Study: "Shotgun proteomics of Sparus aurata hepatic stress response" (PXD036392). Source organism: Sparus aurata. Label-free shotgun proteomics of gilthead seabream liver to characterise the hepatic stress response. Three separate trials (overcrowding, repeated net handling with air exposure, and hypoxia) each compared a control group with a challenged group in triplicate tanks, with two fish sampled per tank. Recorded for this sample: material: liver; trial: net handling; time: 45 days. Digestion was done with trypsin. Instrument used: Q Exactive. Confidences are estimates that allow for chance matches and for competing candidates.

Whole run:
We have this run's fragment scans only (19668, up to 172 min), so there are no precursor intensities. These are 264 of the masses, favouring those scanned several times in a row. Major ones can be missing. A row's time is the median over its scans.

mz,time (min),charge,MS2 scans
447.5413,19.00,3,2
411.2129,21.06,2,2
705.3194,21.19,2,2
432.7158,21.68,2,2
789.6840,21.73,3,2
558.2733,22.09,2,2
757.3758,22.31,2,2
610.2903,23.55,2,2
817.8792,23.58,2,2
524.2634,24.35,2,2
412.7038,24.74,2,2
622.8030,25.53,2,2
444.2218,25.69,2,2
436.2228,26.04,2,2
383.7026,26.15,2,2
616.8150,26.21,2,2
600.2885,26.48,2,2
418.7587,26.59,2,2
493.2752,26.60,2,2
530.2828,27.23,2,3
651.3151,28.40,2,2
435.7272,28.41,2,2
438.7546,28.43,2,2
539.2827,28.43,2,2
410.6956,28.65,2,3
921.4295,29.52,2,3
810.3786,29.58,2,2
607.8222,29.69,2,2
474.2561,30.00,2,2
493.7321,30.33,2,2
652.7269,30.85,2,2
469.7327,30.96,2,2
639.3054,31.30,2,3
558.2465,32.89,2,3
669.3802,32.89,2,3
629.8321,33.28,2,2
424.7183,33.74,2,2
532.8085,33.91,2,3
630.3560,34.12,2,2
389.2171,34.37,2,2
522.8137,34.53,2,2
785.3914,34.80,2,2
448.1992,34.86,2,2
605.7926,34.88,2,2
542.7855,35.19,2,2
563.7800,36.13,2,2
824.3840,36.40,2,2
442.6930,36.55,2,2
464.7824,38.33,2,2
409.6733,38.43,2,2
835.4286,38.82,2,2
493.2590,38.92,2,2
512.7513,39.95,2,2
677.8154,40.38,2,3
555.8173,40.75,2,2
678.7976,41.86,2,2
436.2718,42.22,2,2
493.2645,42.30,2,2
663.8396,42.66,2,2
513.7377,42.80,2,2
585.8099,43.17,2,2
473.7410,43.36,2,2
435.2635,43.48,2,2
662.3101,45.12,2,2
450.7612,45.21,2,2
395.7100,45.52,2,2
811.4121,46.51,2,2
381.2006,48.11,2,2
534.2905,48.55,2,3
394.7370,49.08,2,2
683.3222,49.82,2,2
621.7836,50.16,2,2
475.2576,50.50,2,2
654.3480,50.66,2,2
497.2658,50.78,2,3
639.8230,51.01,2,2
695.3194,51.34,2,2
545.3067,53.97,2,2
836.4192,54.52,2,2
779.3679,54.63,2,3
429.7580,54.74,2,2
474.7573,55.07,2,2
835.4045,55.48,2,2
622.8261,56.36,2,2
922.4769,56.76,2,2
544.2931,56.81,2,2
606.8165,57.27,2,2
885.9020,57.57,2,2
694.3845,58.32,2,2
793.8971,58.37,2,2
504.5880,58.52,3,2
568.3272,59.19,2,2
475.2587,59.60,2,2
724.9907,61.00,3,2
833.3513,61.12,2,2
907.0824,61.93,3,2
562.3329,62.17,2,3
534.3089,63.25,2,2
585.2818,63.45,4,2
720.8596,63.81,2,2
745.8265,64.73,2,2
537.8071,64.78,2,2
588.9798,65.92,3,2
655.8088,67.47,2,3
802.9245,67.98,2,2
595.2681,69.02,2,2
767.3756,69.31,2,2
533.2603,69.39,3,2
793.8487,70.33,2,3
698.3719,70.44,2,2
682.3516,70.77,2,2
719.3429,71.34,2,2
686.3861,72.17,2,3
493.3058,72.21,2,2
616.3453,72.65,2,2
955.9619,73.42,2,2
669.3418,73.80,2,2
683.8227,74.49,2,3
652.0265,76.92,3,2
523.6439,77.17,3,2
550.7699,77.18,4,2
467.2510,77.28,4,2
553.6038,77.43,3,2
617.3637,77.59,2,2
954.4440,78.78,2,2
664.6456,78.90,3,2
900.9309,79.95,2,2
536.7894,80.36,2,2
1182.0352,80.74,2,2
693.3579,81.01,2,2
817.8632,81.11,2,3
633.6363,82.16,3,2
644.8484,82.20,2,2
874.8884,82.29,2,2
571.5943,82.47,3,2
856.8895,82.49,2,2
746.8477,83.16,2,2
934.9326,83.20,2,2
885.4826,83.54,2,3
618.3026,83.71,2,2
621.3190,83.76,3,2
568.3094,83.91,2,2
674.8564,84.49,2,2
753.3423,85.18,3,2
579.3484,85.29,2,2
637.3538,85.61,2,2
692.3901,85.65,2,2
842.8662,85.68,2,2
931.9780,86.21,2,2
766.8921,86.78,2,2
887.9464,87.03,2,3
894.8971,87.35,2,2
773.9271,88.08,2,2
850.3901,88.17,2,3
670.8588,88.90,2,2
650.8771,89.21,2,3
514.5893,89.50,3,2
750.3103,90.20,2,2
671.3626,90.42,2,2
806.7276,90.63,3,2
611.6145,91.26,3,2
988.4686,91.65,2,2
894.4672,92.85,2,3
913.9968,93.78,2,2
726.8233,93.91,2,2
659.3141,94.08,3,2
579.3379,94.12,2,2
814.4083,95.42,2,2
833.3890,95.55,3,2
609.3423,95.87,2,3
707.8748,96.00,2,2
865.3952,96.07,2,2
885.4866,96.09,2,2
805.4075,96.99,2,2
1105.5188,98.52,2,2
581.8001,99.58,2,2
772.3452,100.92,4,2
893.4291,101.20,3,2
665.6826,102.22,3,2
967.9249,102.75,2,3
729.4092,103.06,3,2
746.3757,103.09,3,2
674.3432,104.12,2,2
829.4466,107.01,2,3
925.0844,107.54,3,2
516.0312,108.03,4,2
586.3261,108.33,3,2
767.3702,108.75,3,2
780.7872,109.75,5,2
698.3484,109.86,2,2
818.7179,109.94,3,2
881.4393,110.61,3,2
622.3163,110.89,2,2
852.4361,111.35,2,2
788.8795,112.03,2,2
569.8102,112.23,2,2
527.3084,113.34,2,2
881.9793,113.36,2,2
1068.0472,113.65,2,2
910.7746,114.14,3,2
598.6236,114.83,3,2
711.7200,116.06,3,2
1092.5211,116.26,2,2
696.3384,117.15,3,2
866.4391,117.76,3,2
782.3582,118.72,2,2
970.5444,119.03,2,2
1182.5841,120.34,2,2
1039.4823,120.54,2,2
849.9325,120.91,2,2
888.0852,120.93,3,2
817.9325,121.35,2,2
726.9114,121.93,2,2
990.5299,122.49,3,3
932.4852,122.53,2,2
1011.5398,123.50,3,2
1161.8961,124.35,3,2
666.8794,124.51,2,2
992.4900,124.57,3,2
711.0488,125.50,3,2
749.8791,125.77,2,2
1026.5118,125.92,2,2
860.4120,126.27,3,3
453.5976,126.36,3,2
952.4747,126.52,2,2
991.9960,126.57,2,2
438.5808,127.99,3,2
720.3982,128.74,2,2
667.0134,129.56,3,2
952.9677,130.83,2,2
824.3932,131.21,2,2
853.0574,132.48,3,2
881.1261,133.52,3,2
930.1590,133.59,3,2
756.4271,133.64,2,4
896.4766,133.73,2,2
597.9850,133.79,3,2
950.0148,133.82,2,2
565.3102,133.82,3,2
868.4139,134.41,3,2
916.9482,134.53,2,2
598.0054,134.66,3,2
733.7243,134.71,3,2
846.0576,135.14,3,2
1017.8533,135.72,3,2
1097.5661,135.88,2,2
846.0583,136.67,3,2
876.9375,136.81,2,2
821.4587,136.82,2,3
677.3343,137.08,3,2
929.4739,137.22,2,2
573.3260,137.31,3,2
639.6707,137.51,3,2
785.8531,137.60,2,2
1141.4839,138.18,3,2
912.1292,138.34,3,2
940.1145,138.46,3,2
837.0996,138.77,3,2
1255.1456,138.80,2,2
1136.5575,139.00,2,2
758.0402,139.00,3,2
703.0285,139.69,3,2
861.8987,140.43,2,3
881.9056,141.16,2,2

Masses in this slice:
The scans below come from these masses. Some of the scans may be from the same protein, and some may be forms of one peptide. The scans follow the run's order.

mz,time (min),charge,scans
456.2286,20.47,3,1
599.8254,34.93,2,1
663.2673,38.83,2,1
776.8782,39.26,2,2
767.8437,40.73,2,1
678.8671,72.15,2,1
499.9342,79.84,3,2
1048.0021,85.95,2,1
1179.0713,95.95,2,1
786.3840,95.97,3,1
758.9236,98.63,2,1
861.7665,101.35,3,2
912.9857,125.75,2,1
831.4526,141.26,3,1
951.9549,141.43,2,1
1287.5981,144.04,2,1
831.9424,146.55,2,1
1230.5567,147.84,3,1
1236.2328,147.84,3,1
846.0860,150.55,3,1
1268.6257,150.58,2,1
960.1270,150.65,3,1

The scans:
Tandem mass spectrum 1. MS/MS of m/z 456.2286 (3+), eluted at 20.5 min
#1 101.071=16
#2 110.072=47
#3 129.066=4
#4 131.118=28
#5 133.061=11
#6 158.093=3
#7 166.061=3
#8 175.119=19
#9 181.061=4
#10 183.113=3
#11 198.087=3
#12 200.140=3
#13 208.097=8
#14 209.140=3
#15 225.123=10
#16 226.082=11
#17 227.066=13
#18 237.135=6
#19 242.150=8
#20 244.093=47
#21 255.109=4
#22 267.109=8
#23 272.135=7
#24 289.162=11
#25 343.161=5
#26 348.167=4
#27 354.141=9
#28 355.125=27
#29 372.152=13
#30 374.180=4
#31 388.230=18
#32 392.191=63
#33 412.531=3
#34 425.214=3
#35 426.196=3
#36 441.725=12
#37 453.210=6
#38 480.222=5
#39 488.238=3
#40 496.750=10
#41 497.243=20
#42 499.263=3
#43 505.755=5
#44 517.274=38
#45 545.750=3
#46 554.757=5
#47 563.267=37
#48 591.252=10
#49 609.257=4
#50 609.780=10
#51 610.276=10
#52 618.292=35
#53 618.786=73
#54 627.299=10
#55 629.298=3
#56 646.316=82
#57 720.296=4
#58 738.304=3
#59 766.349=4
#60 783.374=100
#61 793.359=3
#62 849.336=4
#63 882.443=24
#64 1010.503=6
Annotation: 175.119: y1; 289.162: y2; 388.230: y3; 517.274: y4; 646.316: y5; 783.374: y6; 392.191: y6 2+; 882.443: y7; 441.725: y7 2+; 1010.503: y8; 505.755: y8 2+; 563.267: y9 2+; 627.299: y10 2+; 242.150: b2; 158.093: y1-NH3; 272.135: y2-NH3; 499.263: y4-H2O; 766.349: y6-NH3; 496.750: y8-H2O 2+; 497.243: y8-NH3 2+; 554.757: y9-NH3 2+; 618.292: y10-H2O 2+; 618.786: y10-NH3 2+; 225.123: b2-NH3; 209.140: internal VH-CO; 237.135: internal VH; 244.093: internal QD; 267.109: internal HE; 343.161: internal DQV; 372.152: internal QDQ; 480.222: internal DQVH; 101.071: imm(Q); 110.072: imm(H)
Potential peptides:
- IQDQVHEEVNR (prob. 0.99)
From: Uncharacterized protein (LOC115574503, A0A671X3S2)

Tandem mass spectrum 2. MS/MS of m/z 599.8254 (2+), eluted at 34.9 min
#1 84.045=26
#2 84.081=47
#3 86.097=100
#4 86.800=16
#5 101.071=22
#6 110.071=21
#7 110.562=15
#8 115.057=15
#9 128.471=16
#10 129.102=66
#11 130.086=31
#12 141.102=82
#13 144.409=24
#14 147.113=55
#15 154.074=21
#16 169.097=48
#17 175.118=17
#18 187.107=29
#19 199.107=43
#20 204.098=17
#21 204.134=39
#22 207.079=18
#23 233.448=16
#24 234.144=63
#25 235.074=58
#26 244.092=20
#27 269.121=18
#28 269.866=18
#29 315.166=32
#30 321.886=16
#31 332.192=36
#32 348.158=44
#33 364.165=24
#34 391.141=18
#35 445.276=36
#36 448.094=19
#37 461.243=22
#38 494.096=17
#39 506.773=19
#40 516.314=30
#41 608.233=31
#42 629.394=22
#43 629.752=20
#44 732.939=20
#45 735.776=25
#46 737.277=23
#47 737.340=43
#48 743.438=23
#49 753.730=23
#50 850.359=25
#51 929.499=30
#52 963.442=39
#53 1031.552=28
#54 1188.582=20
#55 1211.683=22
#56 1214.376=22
Annotation: 147.113: y1; 204.134: y2; 332.192: y3; 445.276: y4; 516.314: y5; 629.394: y6; 743.438: y7; 929.499: y9; 169.097: b2; 129.102: y1-H2O; 130.086: y1-NH3; 187.107: y2-NH3; 315.166: y3-NH3; 506.773: y10-H2O 2+; 737.340: b8-NH3; 141.102: a2; 84.045: imm(E-H2O); 84.081: imm(K-NH3); 86.097: imm(L/I); 101.071: imm(Q)
Potential peptides:
- APTGENLALQGK (prob. 0.99)
From: F-lectin (A0A190KRF1)

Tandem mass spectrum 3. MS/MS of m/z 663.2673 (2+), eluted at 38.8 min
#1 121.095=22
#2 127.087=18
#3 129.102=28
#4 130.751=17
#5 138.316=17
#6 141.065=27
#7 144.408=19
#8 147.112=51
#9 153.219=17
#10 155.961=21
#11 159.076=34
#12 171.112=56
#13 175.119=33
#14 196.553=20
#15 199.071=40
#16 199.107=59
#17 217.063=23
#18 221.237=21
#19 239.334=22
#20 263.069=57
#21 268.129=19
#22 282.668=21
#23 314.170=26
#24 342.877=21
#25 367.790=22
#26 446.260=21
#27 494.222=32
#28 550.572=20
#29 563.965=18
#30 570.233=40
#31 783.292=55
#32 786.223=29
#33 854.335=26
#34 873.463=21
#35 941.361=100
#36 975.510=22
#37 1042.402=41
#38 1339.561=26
Annotation: 175.119: y1; 494.222: y4; 783.292: y6; 854.335: y7; 941.361: y8; 1042.402: y9; 570.233: y10 2+; 159.076: a2
Potential peptides:
- GEPTSAC(+57.02)EMMGR (prob. 0.99)
From: UDP-glucuronosyltransferase (LOC115582280, A0A671U3P6)

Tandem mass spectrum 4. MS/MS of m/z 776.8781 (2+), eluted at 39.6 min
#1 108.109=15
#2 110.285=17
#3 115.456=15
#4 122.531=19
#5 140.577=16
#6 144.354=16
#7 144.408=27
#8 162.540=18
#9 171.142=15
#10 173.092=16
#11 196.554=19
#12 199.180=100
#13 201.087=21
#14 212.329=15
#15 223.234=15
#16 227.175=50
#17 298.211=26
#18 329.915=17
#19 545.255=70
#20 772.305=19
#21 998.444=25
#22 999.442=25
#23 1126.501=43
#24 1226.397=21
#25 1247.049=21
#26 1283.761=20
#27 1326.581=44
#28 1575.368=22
Annotation: 545.255: y5; 998.444: y10; 1126.501: y12; 1326.581: y14; 227.175: b2; 298.211: b3; 199.180: a2; 173.092: internal AE-CO; 201.087: internal AE; 999.442: y10 13C
Potential peptides:
- IIAEGAN(-17.03)GPTTPDADK (prob. 0.35)
From: glutamate dehydrogenase [NAD(P)(+)] (GLUD2, A0A671YX47), if the peptide is right

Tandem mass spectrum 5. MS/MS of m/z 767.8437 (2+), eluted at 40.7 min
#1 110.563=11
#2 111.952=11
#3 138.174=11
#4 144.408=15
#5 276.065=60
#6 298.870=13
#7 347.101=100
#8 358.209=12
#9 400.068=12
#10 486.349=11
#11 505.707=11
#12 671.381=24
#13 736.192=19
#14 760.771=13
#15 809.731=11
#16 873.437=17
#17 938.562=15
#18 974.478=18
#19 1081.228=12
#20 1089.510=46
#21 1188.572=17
Annotation: 671.381: y6; 873.437: y8; 974.478: y9; 1089.510: y10; 1188.572: y11; 276.065: b2; 347.101: b3
Potential peptides:
- C(+57.02)DAVDTSDSPQALR (prob. 0.90)
From: Elongation of very long chain fatty acids protein 1 (ELOVL1, A0A671V0V5)

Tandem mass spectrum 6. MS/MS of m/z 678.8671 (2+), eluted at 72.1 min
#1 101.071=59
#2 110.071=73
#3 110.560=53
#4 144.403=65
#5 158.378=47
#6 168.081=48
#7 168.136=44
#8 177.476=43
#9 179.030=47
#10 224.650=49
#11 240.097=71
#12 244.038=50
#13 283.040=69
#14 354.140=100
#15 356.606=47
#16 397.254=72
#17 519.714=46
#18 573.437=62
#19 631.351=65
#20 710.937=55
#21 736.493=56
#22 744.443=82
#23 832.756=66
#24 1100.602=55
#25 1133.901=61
Annotation: 397.254: y3; 631.351: y5; 744.443: y6; 1100.602: y9; 240.097: b2-NH3; 354.140: b3-NH3; 101.071: a1; 110.071: imm(H)
Potential peptides:
- QQNLELFSHLK (prob. 0.90)
From: Uncharacterized protein (LOC115574503, A0A671X3S2)

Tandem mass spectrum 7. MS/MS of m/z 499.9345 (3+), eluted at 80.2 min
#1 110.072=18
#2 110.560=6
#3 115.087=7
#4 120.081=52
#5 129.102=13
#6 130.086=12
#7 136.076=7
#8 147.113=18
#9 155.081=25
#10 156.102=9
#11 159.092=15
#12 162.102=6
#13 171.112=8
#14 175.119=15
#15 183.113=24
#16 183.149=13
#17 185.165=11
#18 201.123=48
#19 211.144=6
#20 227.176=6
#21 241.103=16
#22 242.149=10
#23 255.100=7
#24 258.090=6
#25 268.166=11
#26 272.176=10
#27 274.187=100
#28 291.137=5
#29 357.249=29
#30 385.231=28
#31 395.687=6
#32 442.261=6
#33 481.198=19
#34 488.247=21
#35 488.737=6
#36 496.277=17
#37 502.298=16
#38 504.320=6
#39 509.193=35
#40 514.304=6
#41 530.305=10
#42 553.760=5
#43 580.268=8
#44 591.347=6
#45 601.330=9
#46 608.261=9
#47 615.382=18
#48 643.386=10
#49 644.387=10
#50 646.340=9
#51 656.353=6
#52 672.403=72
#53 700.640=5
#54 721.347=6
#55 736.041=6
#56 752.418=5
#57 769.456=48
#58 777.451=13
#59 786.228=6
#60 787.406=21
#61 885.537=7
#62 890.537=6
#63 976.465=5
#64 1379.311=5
Annotation: 147.113: y1; 357.249: y3; 504.320: y4; 591.347: y5; 777.451: y7; 890.537: y8; 258.090: b2; 509.193: b4; 255.100: b4 2+; 608.261: b5; 721.347: b6; 129.102: y1-H2O; 130.086: y1-NH3; 672.403: y6-H2O; 395.687: b7-H2O 2+; 976.465: b9-H2O; 488.737: b9-H2O 2+; 481.198: a4; 580.268: a5; 110.072: imm(H); 120.081: imm(F)
Potential peptides:
- PC(+57.02)NHVLSVSFPIK (prob. 0.99)
From: glutamate dehydrogenase [NAD(P)(+)] (GLUD2, A0A671YX47)

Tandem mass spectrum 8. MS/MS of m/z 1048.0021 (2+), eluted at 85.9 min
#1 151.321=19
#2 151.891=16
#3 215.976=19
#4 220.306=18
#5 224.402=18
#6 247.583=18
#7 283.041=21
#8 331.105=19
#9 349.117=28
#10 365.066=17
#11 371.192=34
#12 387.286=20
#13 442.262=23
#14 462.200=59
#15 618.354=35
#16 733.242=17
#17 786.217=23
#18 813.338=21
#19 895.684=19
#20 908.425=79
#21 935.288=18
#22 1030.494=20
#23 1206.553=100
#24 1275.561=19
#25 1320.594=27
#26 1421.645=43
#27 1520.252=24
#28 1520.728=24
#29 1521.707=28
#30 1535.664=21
Annotation: 908.425: y8; 1206.553: y11; 1320.594: y12; 1421.645: y13; 349.117: b3; 462.200: b4; 331.105: b3-H2O
Potential peptides:
- TSC(+57.02)LIVTNPSNPC(+57.02)GSVFNK (prob. 0.90)
From: Tyrosine aminotransferase (TAT, A0A671UT67)

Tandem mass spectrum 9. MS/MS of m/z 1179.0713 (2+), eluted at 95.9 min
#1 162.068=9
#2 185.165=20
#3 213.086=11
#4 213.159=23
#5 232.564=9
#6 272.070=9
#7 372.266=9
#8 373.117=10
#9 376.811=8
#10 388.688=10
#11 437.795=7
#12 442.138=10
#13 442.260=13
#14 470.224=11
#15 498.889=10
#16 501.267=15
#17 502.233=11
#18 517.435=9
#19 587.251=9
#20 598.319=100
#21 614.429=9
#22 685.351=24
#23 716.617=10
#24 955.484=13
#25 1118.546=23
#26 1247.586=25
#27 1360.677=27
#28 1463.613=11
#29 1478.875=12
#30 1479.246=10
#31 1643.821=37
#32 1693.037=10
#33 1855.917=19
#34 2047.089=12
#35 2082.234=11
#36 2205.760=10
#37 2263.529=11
Annotation: 501.267: y4; 598.319: y5; 685.351: y6; 955.484: y9; 1118.546: y10; 1247.586: y11; 1360.677: y12; 1643.821: y15; 1855.917: y17; 213.159: b2; 502.233: b4; 185.165: a2; 213.086: internal PD; 373.117: internal C(+57.02)PD
Potential peptides:
- LVEC(+57.02)PDPSVLEYGNVSPPQEK (prob. 0.99)
From: C3/C5 convertase (LOC115594248, A0A671VIF6)

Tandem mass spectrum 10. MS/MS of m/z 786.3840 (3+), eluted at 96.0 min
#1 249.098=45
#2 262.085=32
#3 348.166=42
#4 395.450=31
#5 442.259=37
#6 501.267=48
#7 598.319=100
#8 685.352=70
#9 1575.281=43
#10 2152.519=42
Same neutral mass as scan 9, at another charge and at about the same time. Shared peaks include scan 9's y4, y5 and y6.
Annotation: 501.267: y4; 598.319: y5; 685.352: y6
Potential peptides:
- LVEC(+57.02)PDPSVLEYGNVSPPQEK (prob. 0.60)
From: C3/C5 convertase (LOC115594248, A0A671VIF6), if the peptide is right

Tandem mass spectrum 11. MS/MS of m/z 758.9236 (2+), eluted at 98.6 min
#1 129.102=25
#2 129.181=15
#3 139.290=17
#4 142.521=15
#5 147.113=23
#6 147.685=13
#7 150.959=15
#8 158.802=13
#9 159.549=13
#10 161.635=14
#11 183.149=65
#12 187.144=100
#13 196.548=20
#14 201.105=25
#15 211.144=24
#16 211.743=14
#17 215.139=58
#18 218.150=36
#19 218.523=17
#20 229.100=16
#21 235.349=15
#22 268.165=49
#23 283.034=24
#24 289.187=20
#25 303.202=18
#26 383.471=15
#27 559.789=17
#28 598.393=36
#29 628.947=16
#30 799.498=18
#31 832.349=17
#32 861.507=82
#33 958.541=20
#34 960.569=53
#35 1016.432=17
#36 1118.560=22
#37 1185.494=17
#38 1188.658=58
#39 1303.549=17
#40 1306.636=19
Annotation: none made
Potential peptides: no peptide assigned

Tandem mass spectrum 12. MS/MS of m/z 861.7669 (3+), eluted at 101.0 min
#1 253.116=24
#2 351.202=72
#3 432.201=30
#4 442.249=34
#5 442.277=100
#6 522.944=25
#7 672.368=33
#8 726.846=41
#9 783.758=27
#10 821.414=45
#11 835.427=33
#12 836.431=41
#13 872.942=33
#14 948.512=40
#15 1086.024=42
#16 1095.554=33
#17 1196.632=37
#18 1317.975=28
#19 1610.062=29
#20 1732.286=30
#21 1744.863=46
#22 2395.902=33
Annotation: 442.277: y4; 672.368: y6; 835.427: y7; 948.512: y8; 1196.632: y10; 1744.863: y15; 872.942: y15 2+; 1086.024: y20-NH3 2+; 821.414: b9-H2O
Potential peptides:
- QPGIGGEVTPHQDATFLYTEPLGR (prob. 0.90)
From: Phytanoyl-CoA dioxygenase domain-containing protein 1 (PHYHD1, A0A671W6S3)

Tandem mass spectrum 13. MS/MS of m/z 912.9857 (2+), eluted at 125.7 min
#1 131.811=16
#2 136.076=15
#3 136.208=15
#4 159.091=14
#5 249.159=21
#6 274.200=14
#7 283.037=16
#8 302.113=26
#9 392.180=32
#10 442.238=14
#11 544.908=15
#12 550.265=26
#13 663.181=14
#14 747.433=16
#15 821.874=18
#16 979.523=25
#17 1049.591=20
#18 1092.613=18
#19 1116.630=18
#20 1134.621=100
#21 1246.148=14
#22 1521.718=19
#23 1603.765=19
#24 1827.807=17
Annotation: 1134.621: y10; 392.180: b3; 1116.630: y10-H2O; 249.159: a2; 136.076: imm(Y); 159.091: imm(W)
Potential peptides:
- LYDWIPQNDLLGHLK (prob. 0.60)
From: a variant or close relative of UDP-glucuronosyltransferase (LOC115582280, A0A671U3P6), if the peptide is right

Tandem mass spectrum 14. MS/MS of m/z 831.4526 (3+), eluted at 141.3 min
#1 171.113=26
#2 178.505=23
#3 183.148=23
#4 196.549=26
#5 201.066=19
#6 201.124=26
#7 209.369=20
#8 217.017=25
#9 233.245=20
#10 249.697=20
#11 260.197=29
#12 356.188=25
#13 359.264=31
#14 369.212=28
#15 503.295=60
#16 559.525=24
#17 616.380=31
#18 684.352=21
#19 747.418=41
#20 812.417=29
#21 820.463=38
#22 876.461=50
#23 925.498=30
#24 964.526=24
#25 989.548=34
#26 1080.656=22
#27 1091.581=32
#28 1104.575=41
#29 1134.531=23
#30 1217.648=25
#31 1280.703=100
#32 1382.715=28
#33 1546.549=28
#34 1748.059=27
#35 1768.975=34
Annotation: 260.197: y2; 359.264: y3; 1280.703: y11; 369.212: b4; 684.352: b7; 812.417: b9; 925.498: b10; 171.113: a2
Potential peptides:
- TPIGSLN(+0.98)GALSTVPLHDLC(+57.02)SVVIK (prob. 0.85)
From: Acetyl-CoA acetyltransferase 2 (ACAT2, A0A671V261)

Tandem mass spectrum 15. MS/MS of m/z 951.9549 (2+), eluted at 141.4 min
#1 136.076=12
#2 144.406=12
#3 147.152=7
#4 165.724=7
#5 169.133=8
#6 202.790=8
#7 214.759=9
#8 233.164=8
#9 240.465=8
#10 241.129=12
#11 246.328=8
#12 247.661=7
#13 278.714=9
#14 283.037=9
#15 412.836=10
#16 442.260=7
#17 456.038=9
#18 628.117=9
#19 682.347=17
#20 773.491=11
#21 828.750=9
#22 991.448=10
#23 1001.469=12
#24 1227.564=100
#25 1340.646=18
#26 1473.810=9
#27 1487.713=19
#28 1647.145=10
Annotation: 682.347: y6; 1001.469: y9; 1227.564: y11; 1340.646: y12; 1487.713: y13; 136.076: imm(Y)
Potential peptides:
- GAGMVFLPEGFDYIGSSR (prob. 0.90)
From: Deaminated glutathione amidase (NIT1, A0A671VH45)

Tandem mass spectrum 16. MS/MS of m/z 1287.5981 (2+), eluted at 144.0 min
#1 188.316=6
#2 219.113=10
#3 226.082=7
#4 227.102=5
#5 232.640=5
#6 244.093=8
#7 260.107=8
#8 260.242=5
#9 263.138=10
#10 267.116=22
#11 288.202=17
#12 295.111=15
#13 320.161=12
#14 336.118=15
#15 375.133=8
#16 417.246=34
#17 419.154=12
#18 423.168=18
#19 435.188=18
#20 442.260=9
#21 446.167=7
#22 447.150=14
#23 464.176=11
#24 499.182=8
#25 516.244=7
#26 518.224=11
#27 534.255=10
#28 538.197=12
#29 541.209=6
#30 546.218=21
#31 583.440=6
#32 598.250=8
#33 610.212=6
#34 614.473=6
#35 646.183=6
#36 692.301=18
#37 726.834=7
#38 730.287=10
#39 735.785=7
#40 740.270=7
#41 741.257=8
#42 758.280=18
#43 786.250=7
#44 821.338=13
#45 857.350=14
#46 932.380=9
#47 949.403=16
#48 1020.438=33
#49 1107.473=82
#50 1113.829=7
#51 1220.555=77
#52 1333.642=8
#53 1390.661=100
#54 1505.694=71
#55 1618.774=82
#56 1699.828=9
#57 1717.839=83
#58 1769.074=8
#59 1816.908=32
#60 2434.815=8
Annotation: 288.202: y2; 417.246: y3; 692.301: y5; 821.338: y6; 949.403: y7; 1020.438: y8; 1107.473: y9; 1220.555: y10; 1333.642: y11; 1390.661: y12; 1505.694: y13; 1618.774: y14; 1717.839: y15; 1816.908: y16; 295.111: b2; 423.168: b3; 538.197: b4; 758.280: b6; 857.350: b7; 932.380: y7-NH3; 1699.828: y15-H2O; 740.270: b6-H2O; 741.257: b6-NH3; 267.116: a2; 730.287: a6; 244.093: internal QD; 260.107: internal MQ; 263.138: internal YV; 320.161: internal GYV; 336.118: internal DGY; 375.133: internal MQD; 435.188: internal DGYV; 464.176: internal QDGY
Potential peptides:
- YMQDGYVVLDGLLSAQEC(+57.02)DELR (prob. 0.99)
From: Phytanoyl-CoA dioxygenase domain-containing protein 1 (PHYHD1, A0A671W6S3)

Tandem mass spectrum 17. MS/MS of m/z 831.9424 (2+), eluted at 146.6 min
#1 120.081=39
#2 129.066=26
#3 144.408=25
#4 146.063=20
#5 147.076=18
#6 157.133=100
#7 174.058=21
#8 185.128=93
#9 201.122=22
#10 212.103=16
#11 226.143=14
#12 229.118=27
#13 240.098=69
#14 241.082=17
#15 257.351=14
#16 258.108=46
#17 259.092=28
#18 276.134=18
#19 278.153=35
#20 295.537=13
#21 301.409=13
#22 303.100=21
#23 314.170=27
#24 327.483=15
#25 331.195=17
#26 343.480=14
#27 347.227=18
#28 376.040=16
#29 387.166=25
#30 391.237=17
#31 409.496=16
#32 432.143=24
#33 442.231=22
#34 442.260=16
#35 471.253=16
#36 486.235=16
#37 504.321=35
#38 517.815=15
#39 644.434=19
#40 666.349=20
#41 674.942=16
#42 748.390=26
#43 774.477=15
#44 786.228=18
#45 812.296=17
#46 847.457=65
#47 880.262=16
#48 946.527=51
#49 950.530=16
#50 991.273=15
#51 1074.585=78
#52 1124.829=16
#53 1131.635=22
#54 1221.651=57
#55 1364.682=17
Annotation: 278.153: y2; 391.237: y3; 504.321: y4; 748.390: y6; 847.457: y7; 946.527: y8; 1074.585: y10; 1221.651: y11; 185.128: b2; 314.170: b3; 442.231: b4; 666.349: y12-H2O 2+; 157.133: a2; 129.066: internal GA; 201.122: internal VE-CO; 229.118: internal VE; 240.098: internal EQ-H2O; 258.108: internal EQ; 276.134: internal QF; 120.081: imm(F)
Potential peptides:
- AIEQFGAVVEDLLMK (prob. 0.99)
From: Very long-chain specific acyl-CoA dehydrogenase, mitochondrial (ACADVL, A0A671WET0)

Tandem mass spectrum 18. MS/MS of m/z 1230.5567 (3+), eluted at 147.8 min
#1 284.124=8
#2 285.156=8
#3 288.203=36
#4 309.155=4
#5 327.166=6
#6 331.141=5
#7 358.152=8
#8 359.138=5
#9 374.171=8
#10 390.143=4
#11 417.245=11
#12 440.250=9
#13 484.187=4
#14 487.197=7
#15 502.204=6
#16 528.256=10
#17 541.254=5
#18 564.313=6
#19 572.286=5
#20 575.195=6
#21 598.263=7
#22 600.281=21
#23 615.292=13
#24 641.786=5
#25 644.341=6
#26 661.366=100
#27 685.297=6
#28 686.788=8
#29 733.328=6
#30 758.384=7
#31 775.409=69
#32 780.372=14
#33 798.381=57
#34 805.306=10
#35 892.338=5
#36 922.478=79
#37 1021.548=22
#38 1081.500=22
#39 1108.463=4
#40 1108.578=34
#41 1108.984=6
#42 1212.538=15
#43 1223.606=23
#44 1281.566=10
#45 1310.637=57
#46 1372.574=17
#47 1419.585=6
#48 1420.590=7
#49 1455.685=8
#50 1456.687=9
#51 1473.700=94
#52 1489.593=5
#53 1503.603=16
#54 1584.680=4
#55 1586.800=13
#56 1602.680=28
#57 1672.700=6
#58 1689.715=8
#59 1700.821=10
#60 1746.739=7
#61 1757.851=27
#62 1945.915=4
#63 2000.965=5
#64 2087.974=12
Annotation: 288.203: y2; 417.245: y3; 564.313: y4; 661.366: y5; 775.409: y6; 922.478: y7; 1021.548: y8; 1108.578: y9; 1223.606: y10; 1310.637: y11; 1473.700: y12; 1700.821: y14; 1757.851: y15; 2000.965: y17; 2087.974: y18; 440.250: b4; 600.281: b5; 798.381: b7; 1081.500: b10; 1212.538: b11; 1372.574: b12; 1503.603: b13; 1602.680: b14; 1689.715: b15; 1746.739: b16; 644.341: y5-NH3; 758.384: y6-NH3; 1455.685: y12-H2O; 1456.687: y12-NH3; 780.372: b7-H2O; 1584.680: b14-H2O; 572.286: a5; 284.124: internal PGE; 285.156: internal GNI; 309.155: internal PTQ-H2O; 327.166: internal PTQ; 331.141: internal SGW; 358.152: internal WGN; 359.138: internal C(+57.02)PT; 374.171: internal PFE; 390.143: internal TQC(+57.02); 487.197: internal PTQC(+57.02); 575.195: internal PGEMC(+57.02); 685.297: internal PTQC(+57.02)PT
Potential peptides:
- LPTQC(+57.02)PTPGEMC(+57.02)MVSGWGNIYSDSVFNPFELR (prob. 0.98)
From: trypsin (LOC115566650, A0A671WIX1)

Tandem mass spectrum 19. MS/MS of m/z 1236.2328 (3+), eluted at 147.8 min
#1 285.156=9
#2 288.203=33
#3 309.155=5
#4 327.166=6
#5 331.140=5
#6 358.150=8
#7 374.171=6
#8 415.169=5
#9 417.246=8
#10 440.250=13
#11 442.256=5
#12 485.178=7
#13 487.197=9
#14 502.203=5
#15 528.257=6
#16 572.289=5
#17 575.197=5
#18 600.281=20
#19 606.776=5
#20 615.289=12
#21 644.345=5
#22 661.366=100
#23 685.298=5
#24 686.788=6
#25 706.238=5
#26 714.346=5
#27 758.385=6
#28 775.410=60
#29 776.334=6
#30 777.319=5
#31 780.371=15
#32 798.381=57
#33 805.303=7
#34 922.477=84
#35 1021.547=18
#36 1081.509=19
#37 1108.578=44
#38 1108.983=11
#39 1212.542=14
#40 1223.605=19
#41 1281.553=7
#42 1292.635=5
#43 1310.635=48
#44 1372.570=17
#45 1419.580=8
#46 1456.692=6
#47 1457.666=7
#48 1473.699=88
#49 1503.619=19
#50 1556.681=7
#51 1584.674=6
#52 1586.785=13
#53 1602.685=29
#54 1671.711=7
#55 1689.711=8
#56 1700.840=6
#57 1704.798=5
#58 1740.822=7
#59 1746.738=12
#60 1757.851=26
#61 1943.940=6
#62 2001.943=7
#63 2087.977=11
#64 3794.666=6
Annotation: 288.203: y2; 417.246: y3; 661.366: y5; 775.410: y6; 922.477: y7; 1021.547: y8; 1108.578: y9; 1223.605: y10; 1310.635: y11; 1473.699: y12; 1586.785: y13; 1700.840: y14; 1757.851: y15; 440.250: b4; 600.281: b5; 798.381: b7; 1212.542: b11; 1372.570: b12; 1503.619: b13; 1602.685: b14; 1689.711: b15; 1746.738: b16; 644.345: y5-NH3; 758.385: y6-NH3; 1292.635: y11-H2O; 1740.822: y15-NH3; 780.371: b7-H2O; 1584.674: b14-H2O; 1671.711: b15-H2O; 572.289: a5; 285.156: internal GNI; 309.155: internal PTQ-H2O; 327.166: internal PTQ; 374.171: internal PFE; 487.197: internal PTQC(+57.02); 575.197: internal PGEMC(+57.02); 685.298: internal PTQC(+57.02)PT; 706.238: internal PGEMC(+57.02)M
Potential peptides:
- LPTQC(+57.02)PTPGEMC(+57.02)MVSGW(+15.99)GNIYSDSVFNPFELR via the M+1 peak (prob. 0.80)
- LPTQC(+57.02)PTPGEMC(+57.02)M(+15.99)VSGWGNIYSDSVFNPFELR via the M+1 peak (prob. 0.10)
From: trypsin (LOC115566650, A0A671WIX1)

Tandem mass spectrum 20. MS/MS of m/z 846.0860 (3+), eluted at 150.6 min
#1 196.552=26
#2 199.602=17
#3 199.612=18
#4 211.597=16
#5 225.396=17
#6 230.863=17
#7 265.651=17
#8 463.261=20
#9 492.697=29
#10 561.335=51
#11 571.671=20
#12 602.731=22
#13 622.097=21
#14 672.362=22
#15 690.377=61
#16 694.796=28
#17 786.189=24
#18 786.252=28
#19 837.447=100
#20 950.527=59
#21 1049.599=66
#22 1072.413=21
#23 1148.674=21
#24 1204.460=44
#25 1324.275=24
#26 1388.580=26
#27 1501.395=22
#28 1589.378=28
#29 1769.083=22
Annotation: 561.335: y5; 690.377: y6; 837.447: y7; 950.527: y8; 1049.599: y9; 1148.674: y10; 1204.460: b12; 1388.580: b14; 672.362: y6-H2O; 1072.413: b11-NH3
Potential peptides:
- VGDDAEDQTASDLAVVLFETATLR (prob. 0.90)
From: Endoplasmin (HSP90B1, A0A671XH81)

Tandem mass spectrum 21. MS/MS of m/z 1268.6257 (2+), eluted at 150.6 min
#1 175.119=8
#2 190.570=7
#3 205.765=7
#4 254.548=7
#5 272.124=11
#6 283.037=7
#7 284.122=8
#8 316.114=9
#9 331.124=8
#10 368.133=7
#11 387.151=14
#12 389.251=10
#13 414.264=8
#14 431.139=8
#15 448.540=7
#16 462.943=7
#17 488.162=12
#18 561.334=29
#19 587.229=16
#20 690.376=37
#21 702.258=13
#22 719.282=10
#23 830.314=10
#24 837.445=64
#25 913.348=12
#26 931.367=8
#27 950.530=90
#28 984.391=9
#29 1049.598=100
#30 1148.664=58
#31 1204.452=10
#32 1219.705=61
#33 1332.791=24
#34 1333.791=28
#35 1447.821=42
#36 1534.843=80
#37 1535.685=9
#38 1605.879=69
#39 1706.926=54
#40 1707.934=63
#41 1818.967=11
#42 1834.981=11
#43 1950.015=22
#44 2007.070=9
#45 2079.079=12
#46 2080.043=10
The same neutral mass as scan 20, in a different charge state and at about the same time. The peaks in common include that scan's b12, y5, y6, y7, y8, y9 and y10.
Annotation: 175.119: y1; 389.251: y3; 561.334: y5; 690.376: y6; 837.445: y7; 950.530: y8; 1049.598: y9; 1148.664: y10; 1219.705: y11; 1332.791: y12; 1447.821: y13; 1534.843: y14; 1605.879: y15; 1706.926: y16; 1834.981: y17; 1950.015: y18; 2079.079: y19; 272.124: b3; 387.151: b4; 587.229: b6; 702.258: b7; 830.314: b8; 931.367: b9; 1204.452: b12; 913.348: b9-H2O; 984.391: b10-H2O; 316.114: internal DAE; 431.139: internal DDAE; 1333.791: y12 13C; 1707.934: y16 13C
Potential peptides:
- VGDDAEDQTASDLAVVLFETATLR (prob. 0.99)
From: Endoplasmin (HSP90B1, A0A671XH81)

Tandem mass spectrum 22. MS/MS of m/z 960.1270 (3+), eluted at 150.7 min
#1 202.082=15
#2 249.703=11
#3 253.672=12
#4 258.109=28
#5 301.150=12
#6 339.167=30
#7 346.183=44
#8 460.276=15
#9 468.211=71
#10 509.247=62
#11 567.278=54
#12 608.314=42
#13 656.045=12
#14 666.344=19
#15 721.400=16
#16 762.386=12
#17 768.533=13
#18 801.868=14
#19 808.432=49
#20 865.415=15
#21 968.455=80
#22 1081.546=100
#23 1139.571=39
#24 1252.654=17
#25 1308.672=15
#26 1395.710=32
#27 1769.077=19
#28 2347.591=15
Annotation: 346.183: y3; 509.247: y4; 608.314: y5; 721.400: y6; 808.432: y7; 968.455: y8; 1081.546: y9; 1308.672: y11; 1395.710: y12; 258.109: b3; 202.082: internal SN; 301.150: internal SVN
Potential peptides:
- GEAFDTTQSVNYAVSNIIC(+57.02)SIVYGNR (prob. 0.90)
From: a variant or close relative of Uncharacterized protein (LOC115574503, A0A671X3S2)

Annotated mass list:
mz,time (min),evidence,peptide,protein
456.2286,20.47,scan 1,IQDQVHEEVNR,Uncharacterized protein (A0A671X3S2)
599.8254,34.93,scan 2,APTGENLALQGK,F-lectin (A0A190KRF1)
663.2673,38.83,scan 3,GEPTSAC(+57.02)EMMGR,UDP-glucuronosyltransferase (A0A671U3P6)
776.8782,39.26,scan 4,IIAEGAN(-17.03)GPTTPDADK (only a guess),"GLUD2, if the peptide is right"
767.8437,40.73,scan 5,C(+57.02)DAVDTSDSPQALR,ELOVL1
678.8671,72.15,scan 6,QQNLELFSHLK,Uncharacterized protein (A0A671X3S2)
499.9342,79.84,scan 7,PC(+57.02)NHVLSVSFPIK,GLUD2
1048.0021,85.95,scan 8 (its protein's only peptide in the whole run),TSC(+57.02)LIVTNPSNPC(+57.02)GSVFNK,TAT (rests on one peptide)
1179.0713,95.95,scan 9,LVEC(+57.02)PDPSVLEYGNVSPPQEK,C3/C5 convertase (A0A671VIF6)
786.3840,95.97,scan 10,LVEC(+57.02)PDPSVLEYGNVSPPQEK (uncertain),"C3/C5 convertase (A0A671VIF6), if the peptide is right"
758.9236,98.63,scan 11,unassigned,-
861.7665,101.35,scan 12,QPGIGGEVTPHQDATFLYTEPLGR,PHYHD1
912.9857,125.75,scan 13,LYDWIPQNDLLGHLK (uncertain),"a variant or close relative of UDP-glucuronosyltransferase (A0A671U3P6), if the peptide is right"
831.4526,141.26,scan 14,TPIGSLN(+0.98)GALSTVPLHDLC(+57.02)SVVIK,ACAT2
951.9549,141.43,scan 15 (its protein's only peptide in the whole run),GAGMVFLPEGFDYIGSSR,NIT1 (rests on one peptide)
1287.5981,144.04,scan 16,YMQDGYVVLDGLLSAQEC(+57.02)DELR,PHYHD1
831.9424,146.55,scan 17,AIEQFGAVVEDLLMK,ACADVL
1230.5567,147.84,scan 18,LPTQC(+57.02)PTPGEMC(+57.02)MVSGWGNIYSDSVFNPFELR,trypsin (A0A671WIX1)
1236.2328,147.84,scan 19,LPTQC(+57.02)PTPGEMC(+57.02)MVSGW(+15.99)GNIYSDSVFNPFELR via the M+1 peak (site uncertain),trypsin (A0A671WIX1)
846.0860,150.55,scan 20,VGDDAEDQTASDLAVVLFETATLR,HSP90B1
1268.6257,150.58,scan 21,VGDDAEDQTASDLAVVLFETATLR,HSP90B1
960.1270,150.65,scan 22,GEAFDTTQSVNYAVSNIIC(+57.02)SIVYGNR,a variant or close relative of Uncharacterized protein (A0A671X3S2)

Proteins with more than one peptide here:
- Scans 1, 6 and 22: 3 peptides of Uncharacterized protein (LOC115574503, A0A671X3S2) or of its close relatives.
- Scans 12 and 16: 2 peptides of Phytanoyl-CoA dioxygenase domain-containing protein 1 (PHYHD1, A0A671W6S3). These scans cover residues 26-47 and 160-183 of its 302 residues.